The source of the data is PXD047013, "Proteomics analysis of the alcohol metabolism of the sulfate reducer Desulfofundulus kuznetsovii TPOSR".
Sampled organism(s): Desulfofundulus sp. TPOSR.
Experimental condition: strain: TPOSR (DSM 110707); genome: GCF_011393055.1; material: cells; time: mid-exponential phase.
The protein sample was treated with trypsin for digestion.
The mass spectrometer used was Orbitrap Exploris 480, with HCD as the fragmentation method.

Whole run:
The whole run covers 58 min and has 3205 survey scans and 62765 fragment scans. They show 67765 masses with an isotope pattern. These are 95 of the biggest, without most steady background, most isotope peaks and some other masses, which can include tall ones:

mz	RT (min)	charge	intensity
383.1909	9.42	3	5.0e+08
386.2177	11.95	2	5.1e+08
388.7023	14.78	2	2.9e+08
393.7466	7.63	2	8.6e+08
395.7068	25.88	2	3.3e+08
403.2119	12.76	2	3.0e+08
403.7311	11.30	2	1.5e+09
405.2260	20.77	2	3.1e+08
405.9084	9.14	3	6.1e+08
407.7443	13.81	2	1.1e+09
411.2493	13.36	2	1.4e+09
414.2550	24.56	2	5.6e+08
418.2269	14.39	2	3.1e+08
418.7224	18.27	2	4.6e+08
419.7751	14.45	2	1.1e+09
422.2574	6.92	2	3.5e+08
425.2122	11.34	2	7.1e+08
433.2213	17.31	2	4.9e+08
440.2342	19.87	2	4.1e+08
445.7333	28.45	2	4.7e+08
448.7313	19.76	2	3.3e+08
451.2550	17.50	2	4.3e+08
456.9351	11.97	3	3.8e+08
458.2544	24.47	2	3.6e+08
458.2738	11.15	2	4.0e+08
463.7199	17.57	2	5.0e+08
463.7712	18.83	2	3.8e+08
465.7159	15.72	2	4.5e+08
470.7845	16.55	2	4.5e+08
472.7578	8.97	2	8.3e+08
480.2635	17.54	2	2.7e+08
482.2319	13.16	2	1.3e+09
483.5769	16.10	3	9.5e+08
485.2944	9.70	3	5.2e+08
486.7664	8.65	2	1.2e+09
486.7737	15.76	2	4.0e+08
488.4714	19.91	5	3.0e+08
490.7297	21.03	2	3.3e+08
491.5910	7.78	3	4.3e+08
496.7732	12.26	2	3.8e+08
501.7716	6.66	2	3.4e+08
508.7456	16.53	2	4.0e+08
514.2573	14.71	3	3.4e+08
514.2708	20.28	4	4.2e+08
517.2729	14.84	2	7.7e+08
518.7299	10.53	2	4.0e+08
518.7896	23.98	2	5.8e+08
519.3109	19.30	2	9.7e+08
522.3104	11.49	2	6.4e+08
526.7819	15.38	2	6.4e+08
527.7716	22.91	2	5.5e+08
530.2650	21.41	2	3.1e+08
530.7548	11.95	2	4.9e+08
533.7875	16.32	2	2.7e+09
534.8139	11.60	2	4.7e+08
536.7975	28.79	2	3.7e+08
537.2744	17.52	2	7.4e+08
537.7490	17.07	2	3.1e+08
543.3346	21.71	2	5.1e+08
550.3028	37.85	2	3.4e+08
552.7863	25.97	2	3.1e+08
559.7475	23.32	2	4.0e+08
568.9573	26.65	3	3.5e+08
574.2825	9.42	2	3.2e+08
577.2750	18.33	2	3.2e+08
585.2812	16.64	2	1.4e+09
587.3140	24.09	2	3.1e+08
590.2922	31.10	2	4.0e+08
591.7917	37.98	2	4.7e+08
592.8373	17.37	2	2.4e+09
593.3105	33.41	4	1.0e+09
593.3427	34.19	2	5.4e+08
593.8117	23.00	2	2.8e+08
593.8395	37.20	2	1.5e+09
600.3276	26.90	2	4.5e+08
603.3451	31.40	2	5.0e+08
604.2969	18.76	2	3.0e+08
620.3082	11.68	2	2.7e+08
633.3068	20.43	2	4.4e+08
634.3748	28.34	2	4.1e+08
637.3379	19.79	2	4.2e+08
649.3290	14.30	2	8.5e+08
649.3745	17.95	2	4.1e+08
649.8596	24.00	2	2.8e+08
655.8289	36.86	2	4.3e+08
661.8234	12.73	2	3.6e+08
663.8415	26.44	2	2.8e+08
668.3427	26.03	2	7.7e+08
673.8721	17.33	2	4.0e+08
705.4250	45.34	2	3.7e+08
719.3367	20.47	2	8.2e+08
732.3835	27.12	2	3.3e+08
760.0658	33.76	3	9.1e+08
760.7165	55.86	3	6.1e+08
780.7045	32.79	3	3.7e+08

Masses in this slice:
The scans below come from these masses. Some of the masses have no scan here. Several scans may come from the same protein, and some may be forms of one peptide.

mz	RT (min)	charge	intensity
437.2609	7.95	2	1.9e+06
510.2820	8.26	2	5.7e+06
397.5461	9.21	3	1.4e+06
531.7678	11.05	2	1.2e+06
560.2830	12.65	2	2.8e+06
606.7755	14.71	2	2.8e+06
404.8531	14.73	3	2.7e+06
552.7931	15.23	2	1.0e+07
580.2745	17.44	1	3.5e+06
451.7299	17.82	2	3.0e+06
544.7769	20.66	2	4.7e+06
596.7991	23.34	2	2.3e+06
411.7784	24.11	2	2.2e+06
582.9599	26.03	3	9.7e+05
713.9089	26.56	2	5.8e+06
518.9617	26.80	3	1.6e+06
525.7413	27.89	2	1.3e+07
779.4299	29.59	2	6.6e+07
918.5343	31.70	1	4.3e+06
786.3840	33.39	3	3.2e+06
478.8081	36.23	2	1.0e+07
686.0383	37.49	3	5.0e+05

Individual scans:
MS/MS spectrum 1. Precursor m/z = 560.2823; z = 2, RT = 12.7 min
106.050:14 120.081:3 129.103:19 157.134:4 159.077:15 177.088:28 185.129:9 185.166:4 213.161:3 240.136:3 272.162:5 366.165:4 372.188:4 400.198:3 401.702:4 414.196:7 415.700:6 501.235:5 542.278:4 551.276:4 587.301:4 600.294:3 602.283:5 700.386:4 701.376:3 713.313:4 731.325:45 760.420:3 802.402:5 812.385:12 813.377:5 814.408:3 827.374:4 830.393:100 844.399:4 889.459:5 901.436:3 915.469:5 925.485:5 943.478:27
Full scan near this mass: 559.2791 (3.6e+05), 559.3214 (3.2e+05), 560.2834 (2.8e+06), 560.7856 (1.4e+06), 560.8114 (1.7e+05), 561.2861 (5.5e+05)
Best hit: TEELNKEVAS
Probability: 99%
Annotation:
106.050 → y1
159.077 → y2-H2O
177.088 → y2
372.188 → internal NKE
414.196 → b7-NH3^2
501.235 → y9-NH3^2
551.276 → parent-H2O^2
760.420 → y7
827.374 → b7-NH3
844.399 → b7
889.459 → y8
943.478 → b8

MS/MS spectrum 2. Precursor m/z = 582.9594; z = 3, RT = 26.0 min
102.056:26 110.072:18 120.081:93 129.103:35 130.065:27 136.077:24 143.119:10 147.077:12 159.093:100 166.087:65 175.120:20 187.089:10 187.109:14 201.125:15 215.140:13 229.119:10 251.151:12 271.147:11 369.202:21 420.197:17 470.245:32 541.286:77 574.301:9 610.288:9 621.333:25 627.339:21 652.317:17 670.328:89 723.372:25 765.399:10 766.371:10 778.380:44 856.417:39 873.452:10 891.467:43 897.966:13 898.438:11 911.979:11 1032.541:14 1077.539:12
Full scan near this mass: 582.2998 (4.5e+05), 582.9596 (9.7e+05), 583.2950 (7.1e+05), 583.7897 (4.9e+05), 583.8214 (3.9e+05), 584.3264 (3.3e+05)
Best hit: APHITEELWEATGHR
Probability: 99%
Annotation:
102.056 → imm E
110.072 → imm H
159.093 → imm W
175.120 → y1
215.140 → internal IT
251.151 → internal HI
271.147 → y5^2
369.202 → y3
420.197 → y7-NH3^2
470.245 → y4
541.286 → y5
652.317 → y6-H2O
670.328 → y6
778.380 → b7
856.417 → y7
873.452 → b8-H2O
891.467 → b8
1077.539 → b9

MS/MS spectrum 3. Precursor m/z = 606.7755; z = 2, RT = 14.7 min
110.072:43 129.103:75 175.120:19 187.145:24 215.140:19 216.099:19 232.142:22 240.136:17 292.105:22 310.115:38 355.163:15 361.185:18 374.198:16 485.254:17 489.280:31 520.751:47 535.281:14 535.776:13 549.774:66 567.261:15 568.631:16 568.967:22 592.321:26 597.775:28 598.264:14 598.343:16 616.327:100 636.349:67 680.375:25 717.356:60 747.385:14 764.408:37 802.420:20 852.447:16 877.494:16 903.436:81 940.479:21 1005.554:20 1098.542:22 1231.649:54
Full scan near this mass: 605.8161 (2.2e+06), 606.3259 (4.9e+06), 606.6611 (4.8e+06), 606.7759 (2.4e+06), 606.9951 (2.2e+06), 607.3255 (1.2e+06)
Best hit: GDHWNEEGLR
Probability: 85%
Annotation:
110.072 → imm H
175.120 → y1
292.105 → b3-H2O
310.115 → b3
520.751 → y8^2
597.775 → parent-H2O^2
598.264 → parent-NH3^2
717.356 → y6
903.436 → y7

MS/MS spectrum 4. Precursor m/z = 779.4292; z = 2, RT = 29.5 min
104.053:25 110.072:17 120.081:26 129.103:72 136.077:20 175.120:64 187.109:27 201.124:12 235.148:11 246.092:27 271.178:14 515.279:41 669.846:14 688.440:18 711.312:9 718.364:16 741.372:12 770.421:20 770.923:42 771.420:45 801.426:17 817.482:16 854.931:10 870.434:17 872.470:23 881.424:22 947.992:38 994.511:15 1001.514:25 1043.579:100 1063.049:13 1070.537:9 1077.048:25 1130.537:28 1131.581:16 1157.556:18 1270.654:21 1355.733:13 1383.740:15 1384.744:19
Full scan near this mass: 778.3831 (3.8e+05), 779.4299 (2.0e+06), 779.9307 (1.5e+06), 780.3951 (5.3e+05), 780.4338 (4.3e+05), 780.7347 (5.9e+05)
Best hit: MNLRPEEISSIIR
Probability: 99%
Annotation:
104.053 → imm M
175.120 → y1
201.124 → internal IS
246.092 → b2
271.178 → y2-NH3
515.279 → b4
688.440 → y6
741.372 → b6
770.421 → parent-H2O^2
770.923 → parent-NH3^2
771.420 → parent-NH3^2 13C
817.482 → y7
1043.579 → y9
1070.537 → b9
1270.654 → b11
1383.740 → b12
1384.744 → b12 13C

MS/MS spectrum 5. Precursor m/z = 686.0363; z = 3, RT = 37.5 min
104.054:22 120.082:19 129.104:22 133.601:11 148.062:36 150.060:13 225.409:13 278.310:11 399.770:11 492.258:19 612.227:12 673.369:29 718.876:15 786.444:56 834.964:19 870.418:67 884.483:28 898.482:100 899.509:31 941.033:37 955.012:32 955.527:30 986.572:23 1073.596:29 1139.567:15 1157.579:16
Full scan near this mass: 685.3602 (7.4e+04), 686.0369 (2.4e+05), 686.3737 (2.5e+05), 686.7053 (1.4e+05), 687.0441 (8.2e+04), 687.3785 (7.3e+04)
Best hit: MNLRPEEISSIIRQQIE
Probability: 99%
Annotation:
104.054 → imm M
148.062 → y1
492.258 → b8^2
673.369 → y5
786.444 → y6
870.418 → b7
898.482 → b15^2
955.012 → b16^2
986.572 → y8
1073.596 → y9
1139.567 → b10-H2O
1157.579 → b10

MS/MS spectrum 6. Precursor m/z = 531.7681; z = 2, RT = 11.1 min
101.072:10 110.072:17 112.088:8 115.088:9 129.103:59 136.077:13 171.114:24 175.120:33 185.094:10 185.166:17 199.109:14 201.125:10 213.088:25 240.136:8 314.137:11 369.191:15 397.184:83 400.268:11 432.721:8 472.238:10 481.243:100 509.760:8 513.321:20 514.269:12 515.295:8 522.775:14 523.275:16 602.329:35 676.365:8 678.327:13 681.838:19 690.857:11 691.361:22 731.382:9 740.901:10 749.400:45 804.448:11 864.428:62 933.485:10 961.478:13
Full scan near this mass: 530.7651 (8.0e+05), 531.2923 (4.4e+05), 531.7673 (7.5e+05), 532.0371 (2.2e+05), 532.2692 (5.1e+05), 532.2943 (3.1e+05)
Best hit: TPDFSDRPK
Probability: 99%
Annotation:
112.088 → imm R-NH3
129.103 → y1-H2O
171.114 → a2
185.094 → internal PD-CO
199.109 → b2
213.088 → internal PD
314.137 → b3
369.191 → internal DRP
400.268 → y3
432.721 → y7^2
472.238 → y8-H2O^2
481.243 → y8^2
515.295 → y4
602.329 → y5
731.382 → y6-H2O
749.400 → y6
864.428 → y7
961.478 → y8

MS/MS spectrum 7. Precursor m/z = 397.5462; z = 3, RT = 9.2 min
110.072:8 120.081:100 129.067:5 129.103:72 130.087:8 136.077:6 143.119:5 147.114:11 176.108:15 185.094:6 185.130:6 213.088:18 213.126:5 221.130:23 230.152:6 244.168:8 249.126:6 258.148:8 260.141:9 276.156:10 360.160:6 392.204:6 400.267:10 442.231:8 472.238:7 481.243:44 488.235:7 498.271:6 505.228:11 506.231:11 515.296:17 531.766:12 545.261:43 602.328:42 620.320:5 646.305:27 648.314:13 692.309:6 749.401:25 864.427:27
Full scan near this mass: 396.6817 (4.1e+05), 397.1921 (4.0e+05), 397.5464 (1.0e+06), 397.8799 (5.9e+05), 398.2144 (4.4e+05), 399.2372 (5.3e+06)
Compared with scan 6, this peptide measures about 128.10 Da heavier. The peaks in common include scan 6's y3, y4, y5, y6, y7 and y8^2. Shifted by that mass: scan 6's b3 to 442.231 (b4 here).
Best hit: KTPDFSDRPK
Probability: 99%
Annotation:
120.081 → imm F
129.103 → y1-H2O
130.087 → y1-NH3
147.114 → y1
185.094 → internal PD-CO
213.088 → internal PD
213.126 → b2-NH3
230.152 → b2
244.168 → y2
258.148 → y4^2
360.160 → internal PDF
400.267 → y3
442.231 → b4
472.238 → y8-H2O^2
481.243 → y8^2
498.271 → y4-NH3
515.296 → y4
531.766 → y9^2
602.328 → y5
749.401 → y6
864.427 → y7

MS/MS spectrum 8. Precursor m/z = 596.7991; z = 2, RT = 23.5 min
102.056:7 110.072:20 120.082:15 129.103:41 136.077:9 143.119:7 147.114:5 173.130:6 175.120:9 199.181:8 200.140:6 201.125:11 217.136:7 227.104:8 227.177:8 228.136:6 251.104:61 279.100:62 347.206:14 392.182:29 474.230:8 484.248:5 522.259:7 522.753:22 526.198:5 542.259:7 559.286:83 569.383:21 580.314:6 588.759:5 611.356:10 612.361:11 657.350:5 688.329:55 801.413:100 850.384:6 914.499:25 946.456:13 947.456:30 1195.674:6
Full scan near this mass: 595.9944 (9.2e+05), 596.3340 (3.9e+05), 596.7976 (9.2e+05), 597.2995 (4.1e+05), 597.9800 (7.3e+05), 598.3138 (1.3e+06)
Best hit: DYIIEPDATR
Probability: 99%
Annotation:
102.056 → imm E
136.077 → imm Y
175.120 → y1
199.181 → internal II-CO
227.104 → internal EP
227.177 → internal II
251.104 → a2
279.100 → b2
347.206 → y3
392.182 → b3
542.259 → y5-NH3
559.286 → y5
688.329 → y6
801.413 → y7
914.499 → y8

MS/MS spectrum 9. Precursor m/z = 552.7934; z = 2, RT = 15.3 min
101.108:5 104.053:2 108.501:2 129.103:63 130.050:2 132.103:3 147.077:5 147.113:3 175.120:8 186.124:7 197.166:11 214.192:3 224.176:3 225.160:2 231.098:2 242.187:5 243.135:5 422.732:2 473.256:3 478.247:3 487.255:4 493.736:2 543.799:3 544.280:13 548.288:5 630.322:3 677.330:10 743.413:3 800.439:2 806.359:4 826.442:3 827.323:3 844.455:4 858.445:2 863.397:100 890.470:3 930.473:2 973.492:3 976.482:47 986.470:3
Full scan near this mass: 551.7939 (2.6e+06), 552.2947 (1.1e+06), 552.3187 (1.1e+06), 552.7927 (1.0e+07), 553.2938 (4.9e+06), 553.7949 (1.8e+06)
Best hit: KIGEEMLER
Probability: 99%
Annotation:
101.108 → a1
104.053 → imm M
175.120 → y1
214.192 → a2
224.176 → b2-H2O
225.160 → b2-NH3
242.187 → b2
243.135 → internal LE
544.280 → parent-NH3^2
548.288 → y4
677.330 → y5
863.397 → y7
930.473 → b8
976.482 → y8

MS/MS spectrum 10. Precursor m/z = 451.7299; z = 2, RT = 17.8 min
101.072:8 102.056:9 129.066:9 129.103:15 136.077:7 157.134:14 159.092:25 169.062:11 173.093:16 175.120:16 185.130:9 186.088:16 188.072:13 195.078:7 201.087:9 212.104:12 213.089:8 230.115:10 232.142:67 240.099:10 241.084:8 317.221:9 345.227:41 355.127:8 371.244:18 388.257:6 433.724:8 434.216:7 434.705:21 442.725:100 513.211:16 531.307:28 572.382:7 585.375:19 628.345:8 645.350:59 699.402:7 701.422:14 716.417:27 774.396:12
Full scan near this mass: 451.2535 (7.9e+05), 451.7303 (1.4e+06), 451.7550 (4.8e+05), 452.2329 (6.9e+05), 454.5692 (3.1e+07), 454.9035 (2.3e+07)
Best hit: QENWIGR
Probability: 99%
Annotation:
101.072 → a1
102.056 → imm E
159.092 → imm W
175.120 → y1
230.115 → a2
232.142 → y2
240.099 → b2-H2O
241.084 → b2-NH3
345.227 → y3
355.127 → b3-NH3
442.725 → parent-H2O^2
531.307 → y4
645.350 → y5
774.396 → y6

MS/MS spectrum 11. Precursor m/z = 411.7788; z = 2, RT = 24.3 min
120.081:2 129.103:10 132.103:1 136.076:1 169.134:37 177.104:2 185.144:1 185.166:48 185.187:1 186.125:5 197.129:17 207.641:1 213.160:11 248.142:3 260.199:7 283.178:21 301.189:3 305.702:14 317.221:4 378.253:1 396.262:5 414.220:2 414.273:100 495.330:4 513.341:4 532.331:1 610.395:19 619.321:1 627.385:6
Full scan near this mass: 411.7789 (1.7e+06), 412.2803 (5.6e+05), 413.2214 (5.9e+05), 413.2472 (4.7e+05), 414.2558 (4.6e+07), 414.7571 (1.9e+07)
Best hit: VIPVPGKL
Probability: 99%
Annotation:
132.103 → y1
169.134 → internal PV-CO
185.166 → a2
186.125 → internal GK
197.129 → internal PV
207.641 → y4^2
213.160 → b2
260.199 → y2
283.178 → internal PGK
305.702 → y6^2
317.221 → y3
396.262 → y4-H2O
414.273 → y4
513.341 → y5
610.395 → y6

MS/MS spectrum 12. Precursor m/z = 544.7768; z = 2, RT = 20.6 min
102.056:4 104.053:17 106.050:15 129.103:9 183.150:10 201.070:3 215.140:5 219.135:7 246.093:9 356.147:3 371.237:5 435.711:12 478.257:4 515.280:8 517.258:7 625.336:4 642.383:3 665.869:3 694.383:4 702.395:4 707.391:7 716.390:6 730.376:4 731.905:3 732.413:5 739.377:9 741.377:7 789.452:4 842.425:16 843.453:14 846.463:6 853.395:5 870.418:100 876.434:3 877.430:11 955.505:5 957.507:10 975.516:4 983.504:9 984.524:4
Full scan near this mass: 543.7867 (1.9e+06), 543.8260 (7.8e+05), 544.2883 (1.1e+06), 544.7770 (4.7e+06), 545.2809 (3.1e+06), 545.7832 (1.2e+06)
Against scan 4, the neutral mass is about 469.30 Da lighter. The peaks in common include that scan's b2, b4 and b6. Moved by the same mass: scan 4's y6 to 219.135 (y2 here).
Best hit: MNLRPEEIS
Probability: 99%
Annotation:
102.056 → imm E
104.053 → imm M
106.050 → y1
219.135 → y2
246.093 → b2
356.147 → internal PEE
435.711 → b7^2
515.280 → b4
730.376 → y6
741.377 → b6
842.425 → a7
853.395 → b7-NH3
870.418 → b7
955.505 → a8
957.507 → y8
983.504 → b8

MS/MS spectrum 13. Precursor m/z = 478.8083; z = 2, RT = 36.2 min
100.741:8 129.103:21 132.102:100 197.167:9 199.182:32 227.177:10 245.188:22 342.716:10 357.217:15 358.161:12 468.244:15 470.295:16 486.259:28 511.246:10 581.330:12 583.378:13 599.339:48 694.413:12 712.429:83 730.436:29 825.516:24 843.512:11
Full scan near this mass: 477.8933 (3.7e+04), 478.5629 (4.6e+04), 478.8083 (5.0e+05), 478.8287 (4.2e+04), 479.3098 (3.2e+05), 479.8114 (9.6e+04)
Best hit: LLKDLELL
Probability: 99%
Annotation:
132.102 → y1
199.182 → a2
227.177 → b2
245.188 → y2
357.217 → internal LKD
358.161 → internal DLE
470.295 → b4
486.259 → internal KDLE
583.378 → b5
694.413 → b6-H2O
712.429 → b6
730.436 → y6
825.516 → b7
843.512 → y7

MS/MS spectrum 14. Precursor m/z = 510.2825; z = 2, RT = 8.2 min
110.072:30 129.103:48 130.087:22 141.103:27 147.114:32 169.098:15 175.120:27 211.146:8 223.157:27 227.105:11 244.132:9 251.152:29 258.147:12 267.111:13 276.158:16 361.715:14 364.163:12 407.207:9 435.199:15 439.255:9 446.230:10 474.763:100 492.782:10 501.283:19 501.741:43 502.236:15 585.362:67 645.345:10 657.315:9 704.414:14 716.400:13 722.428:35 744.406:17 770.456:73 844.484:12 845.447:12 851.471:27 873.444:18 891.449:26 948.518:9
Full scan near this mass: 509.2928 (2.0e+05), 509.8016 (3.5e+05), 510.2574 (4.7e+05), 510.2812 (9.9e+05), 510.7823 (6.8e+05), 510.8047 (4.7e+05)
Best hit: APEHPLVEK
Probability: 99%
Annotation:
110.072 → imm H
129.103 → y1-H2O
130.087 → y1-NH3
141.103 → a2
147.114 → y1
169.098 → b2
211.146 → internal PL
227.105 → internal PE
258.147 → y2-H2O
267.111 → internal EH
276.158 → y2
361.715 → y6^2
364.163 → internal PEH
407.207 → a4
435.199 → b4
439.255 → internal PLVE
474.763 → y8^2
501.283 → parent-H2O^2
585.362 → y5
645.345 → b6
704.414 → y6-H2O
722.428 → y6
744.406 → b7
851.471 → y7
873.444 → b8
948.518 → y8

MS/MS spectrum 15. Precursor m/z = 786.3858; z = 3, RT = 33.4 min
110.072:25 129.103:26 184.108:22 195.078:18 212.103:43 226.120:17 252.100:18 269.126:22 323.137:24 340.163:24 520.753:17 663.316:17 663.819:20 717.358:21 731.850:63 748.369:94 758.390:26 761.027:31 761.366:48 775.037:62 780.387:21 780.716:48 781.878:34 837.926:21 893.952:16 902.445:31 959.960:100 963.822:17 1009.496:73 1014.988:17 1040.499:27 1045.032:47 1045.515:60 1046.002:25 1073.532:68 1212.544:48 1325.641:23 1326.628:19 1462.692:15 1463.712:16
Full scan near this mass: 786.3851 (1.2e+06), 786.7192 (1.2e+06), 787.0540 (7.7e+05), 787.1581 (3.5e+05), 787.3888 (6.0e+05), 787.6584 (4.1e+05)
Best hit: NPGAVDEIVHLGDHWNEEGLR
Probability: 99%
Annotation:
110.072 → imm H
184.108 → a2
195.078 → b2-NH3
212.103 → b2
226.120 → internal PGA
252.100 → b3-NH3
269.126 → b3
323.137 → b4-NH3
340.163 → b4
520.753 → y8^2
663.316 → y11^2
663.819 → y11^2 13C
717.358 → y6
731.850 → y12^2
748.369 → y20^3
780.387 → parent-H2O^3
780.716 → parent-NH3^3
837.926 → y14^2
902.445 → y15^2
959.960 → y16^2
1009.496 → y17^2
1040.499 → y8
1073.532 → y19^2
1212.544 → y10
1325.641 → y11
1462.692 → y12

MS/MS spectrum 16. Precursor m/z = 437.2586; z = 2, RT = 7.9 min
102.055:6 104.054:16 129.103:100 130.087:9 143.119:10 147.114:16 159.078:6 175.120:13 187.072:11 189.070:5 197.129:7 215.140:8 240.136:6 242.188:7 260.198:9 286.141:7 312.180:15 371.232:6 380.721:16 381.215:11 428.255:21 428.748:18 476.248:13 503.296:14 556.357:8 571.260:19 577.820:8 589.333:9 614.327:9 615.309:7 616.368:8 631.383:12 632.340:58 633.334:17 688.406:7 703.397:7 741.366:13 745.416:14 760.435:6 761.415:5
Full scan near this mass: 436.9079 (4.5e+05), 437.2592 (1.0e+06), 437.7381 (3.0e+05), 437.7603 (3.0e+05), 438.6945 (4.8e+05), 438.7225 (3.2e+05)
Best hit: EKLQDLK
Probability: 70%
Other possibilities: EKINELK (confidence 5%)
More than one peptide fits the precursor and some of the fragments.
Annotation under the best match:
102.055 → a1
129.103 → y1-H2O
130.087 → y1-NH3
147.114 → y1
240.136 → b2-H2O
242.188 → y2-H2O
260.198 → y2
371.232 → b3
428.255 → parent-H2O^2
428.748 → parent-NH3^2
616.368 → y5

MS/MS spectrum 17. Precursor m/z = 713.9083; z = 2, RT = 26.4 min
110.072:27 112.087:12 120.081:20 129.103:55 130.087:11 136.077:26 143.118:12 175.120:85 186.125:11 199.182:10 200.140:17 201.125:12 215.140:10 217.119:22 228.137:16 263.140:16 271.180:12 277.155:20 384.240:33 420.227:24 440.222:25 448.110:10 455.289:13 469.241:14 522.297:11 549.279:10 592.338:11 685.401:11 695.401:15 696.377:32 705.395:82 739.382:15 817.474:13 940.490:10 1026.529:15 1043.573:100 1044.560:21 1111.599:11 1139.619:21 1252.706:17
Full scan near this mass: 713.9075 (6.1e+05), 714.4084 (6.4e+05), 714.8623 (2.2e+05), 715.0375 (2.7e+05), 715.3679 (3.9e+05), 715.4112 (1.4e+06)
Against scan 4, this peptide measures about 131.04 Da lighter. The peaks in common include that scan's y1 and y9. Moved by the same mass: scan 4's b4 to 384.240 (b3 here), b11 to 1139.619 (b10 here), b12 to 1252.706 (b11 here).
Best hit: NLRPEEISSIIR
Probability: 99%
Annotation:
112.087 → imm R-NH3
175.120 → y1
200.140 → a2
201.125 → internal IS
228.137 → b2
271.180 → y2-NH3
384.240 → b3
522.297 → y9^2
705.395 → parent-NH3^2
739.382 → b6
1026.529 → b9
1043.573 → y9
1139.619 → b10
1252.706 → b11

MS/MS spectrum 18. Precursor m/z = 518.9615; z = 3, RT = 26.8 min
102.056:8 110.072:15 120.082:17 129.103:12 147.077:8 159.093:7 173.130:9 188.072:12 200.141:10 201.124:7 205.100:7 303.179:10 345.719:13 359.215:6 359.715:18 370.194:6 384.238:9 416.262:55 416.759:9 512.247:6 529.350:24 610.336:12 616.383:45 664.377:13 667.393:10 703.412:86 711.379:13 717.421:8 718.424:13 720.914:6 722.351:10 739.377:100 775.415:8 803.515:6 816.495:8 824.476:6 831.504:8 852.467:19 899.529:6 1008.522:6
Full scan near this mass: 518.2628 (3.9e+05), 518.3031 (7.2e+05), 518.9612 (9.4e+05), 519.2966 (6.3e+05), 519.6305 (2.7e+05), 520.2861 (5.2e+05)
Against scan 17, this peptide measures about 128.06 Da heavier. Recurring here: that scan's b3 and b6. Shifted by that mass: that scan's y1 to 303.179 (y2 here).
Best hit: NLRPEEISSIIRQ
Probability: 99%
Annotation:
102.056 → imm E
147.077 → y1
173.130 → internal IS-CO
200.141 → a2
201.124 → internal IS
303.179 → y2
370.194 → b6^2
384.238 → b3
416.262 → y3
512.247 → internal RPEE
529.350 → y4
610.336 → b5
616.383 → y5
664.377 → y11^2
703.412 → y6
711.379 → a6
720.914 → y12^2
722.351 → b6-NH3
739.377 → b6
816.495 → y7
852.467 → b7
1008.522 → b9-H2O

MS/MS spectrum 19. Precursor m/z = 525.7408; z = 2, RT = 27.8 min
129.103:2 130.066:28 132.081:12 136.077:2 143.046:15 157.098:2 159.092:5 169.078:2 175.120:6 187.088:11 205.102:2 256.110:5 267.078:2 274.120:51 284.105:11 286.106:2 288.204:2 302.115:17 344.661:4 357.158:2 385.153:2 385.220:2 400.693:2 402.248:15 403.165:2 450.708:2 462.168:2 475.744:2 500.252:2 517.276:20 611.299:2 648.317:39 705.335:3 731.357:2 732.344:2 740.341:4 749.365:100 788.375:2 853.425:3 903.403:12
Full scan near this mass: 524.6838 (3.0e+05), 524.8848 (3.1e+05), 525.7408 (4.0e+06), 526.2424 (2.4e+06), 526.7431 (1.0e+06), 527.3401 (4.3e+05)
Best hit: DWTMDNIR
Probability: 99%
Annotation:
159.092 → imm W
175.120 → y1
274.120 → a2
284.105 → b2-H2O
288.204 → y2
302.115 → b2
385.153 → b3-H2O
385.220 → y3-NH3
402.248 → y3
403.165 → b3
462.168 → internal TMDN
500.252 → y4-NH3
517.276 → y4
648.317 → y5
731.357 → y6-H2O
732.344 → y6-NH3
749.365 → y6

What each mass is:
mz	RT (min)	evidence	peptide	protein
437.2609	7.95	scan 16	EKLQDLK (uncertain)	-
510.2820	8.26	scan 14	APEHPLVEK	leuS
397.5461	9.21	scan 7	KTPDFSDRPK	leuS
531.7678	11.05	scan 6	TPDFSDRPK	leuS
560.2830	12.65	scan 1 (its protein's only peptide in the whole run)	TEELNKEVAS	KRT16 of Homo sapiens (or a close relative), a contaminant (rests on one peptide)
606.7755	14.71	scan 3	GDHWNEEGLR	Uncharacterized protein (A0A1M6JJZ0)
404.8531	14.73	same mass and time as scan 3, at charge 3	GDHWNEEGLR	Uncharacterized protein (A0A1M6JJZ0)
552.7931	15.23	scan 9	KIGEEMLER	Uncharacterized protein (A0A1M6JJZ0)
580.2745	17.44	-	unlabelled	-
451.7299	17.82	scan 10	QENWIGR	leuS
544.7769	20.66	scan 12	MNLRPEEIS	atpA
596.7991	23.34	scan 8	DYIIEPDATR	Uncharacterized protein (A0A1M6JJZ0)
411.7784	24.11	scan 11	VIPVPGKL	leuS
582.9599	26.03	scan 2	APHITEELWEATGHR	leuS
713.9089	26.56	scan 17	NLRPEEISSIIR	atpA
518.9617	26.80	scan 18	NLRPEEISSIIRQ	atpA
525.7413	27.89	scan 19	DWTMDNIR	leuS
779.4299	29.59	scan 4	MNLRPEEISSIIR	atpA
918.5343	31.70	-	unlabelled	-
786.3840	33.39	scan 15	NPGAVDEIVHLGDHWNEEGLR	Uncharacterized protein (A0A1M6JJZ0)
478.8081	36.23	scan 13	LLKDLELL	leuS
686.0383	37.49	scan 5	MNLRPEEISSIIRQQIE	atpA

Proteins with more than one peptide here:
- Scans 2, 6, 7, 10, 11, 13, 14 and 19: 8 peptides of Leucine--tRNA ligase (leuS, A0A1M6FH36, Desulfofundulus thermosubterraneus). These scans cover residues 74-83, 149-156, 252-259, 270-276, 312-320, 781-795 and 863-870 of its 876 residues.
- Scans 3, 8, 9 and 15: 4 peptides of Uncharacterized protein (SAMN02745219_02629, A0A1M6JJZ0, Desulfofundulus thermosubterraneus). These scans cover residues 24-33, 51-59 and 100-120 of its 371 residues.
- Scans 4, 5, 12, 17 and 18: 5 peptides of ATP synthase subunit alpha (atpA, A0A6N7IV09, Desulfofundulus thermobenzoicus). These scans cover residues 1-17 of its 511 residues.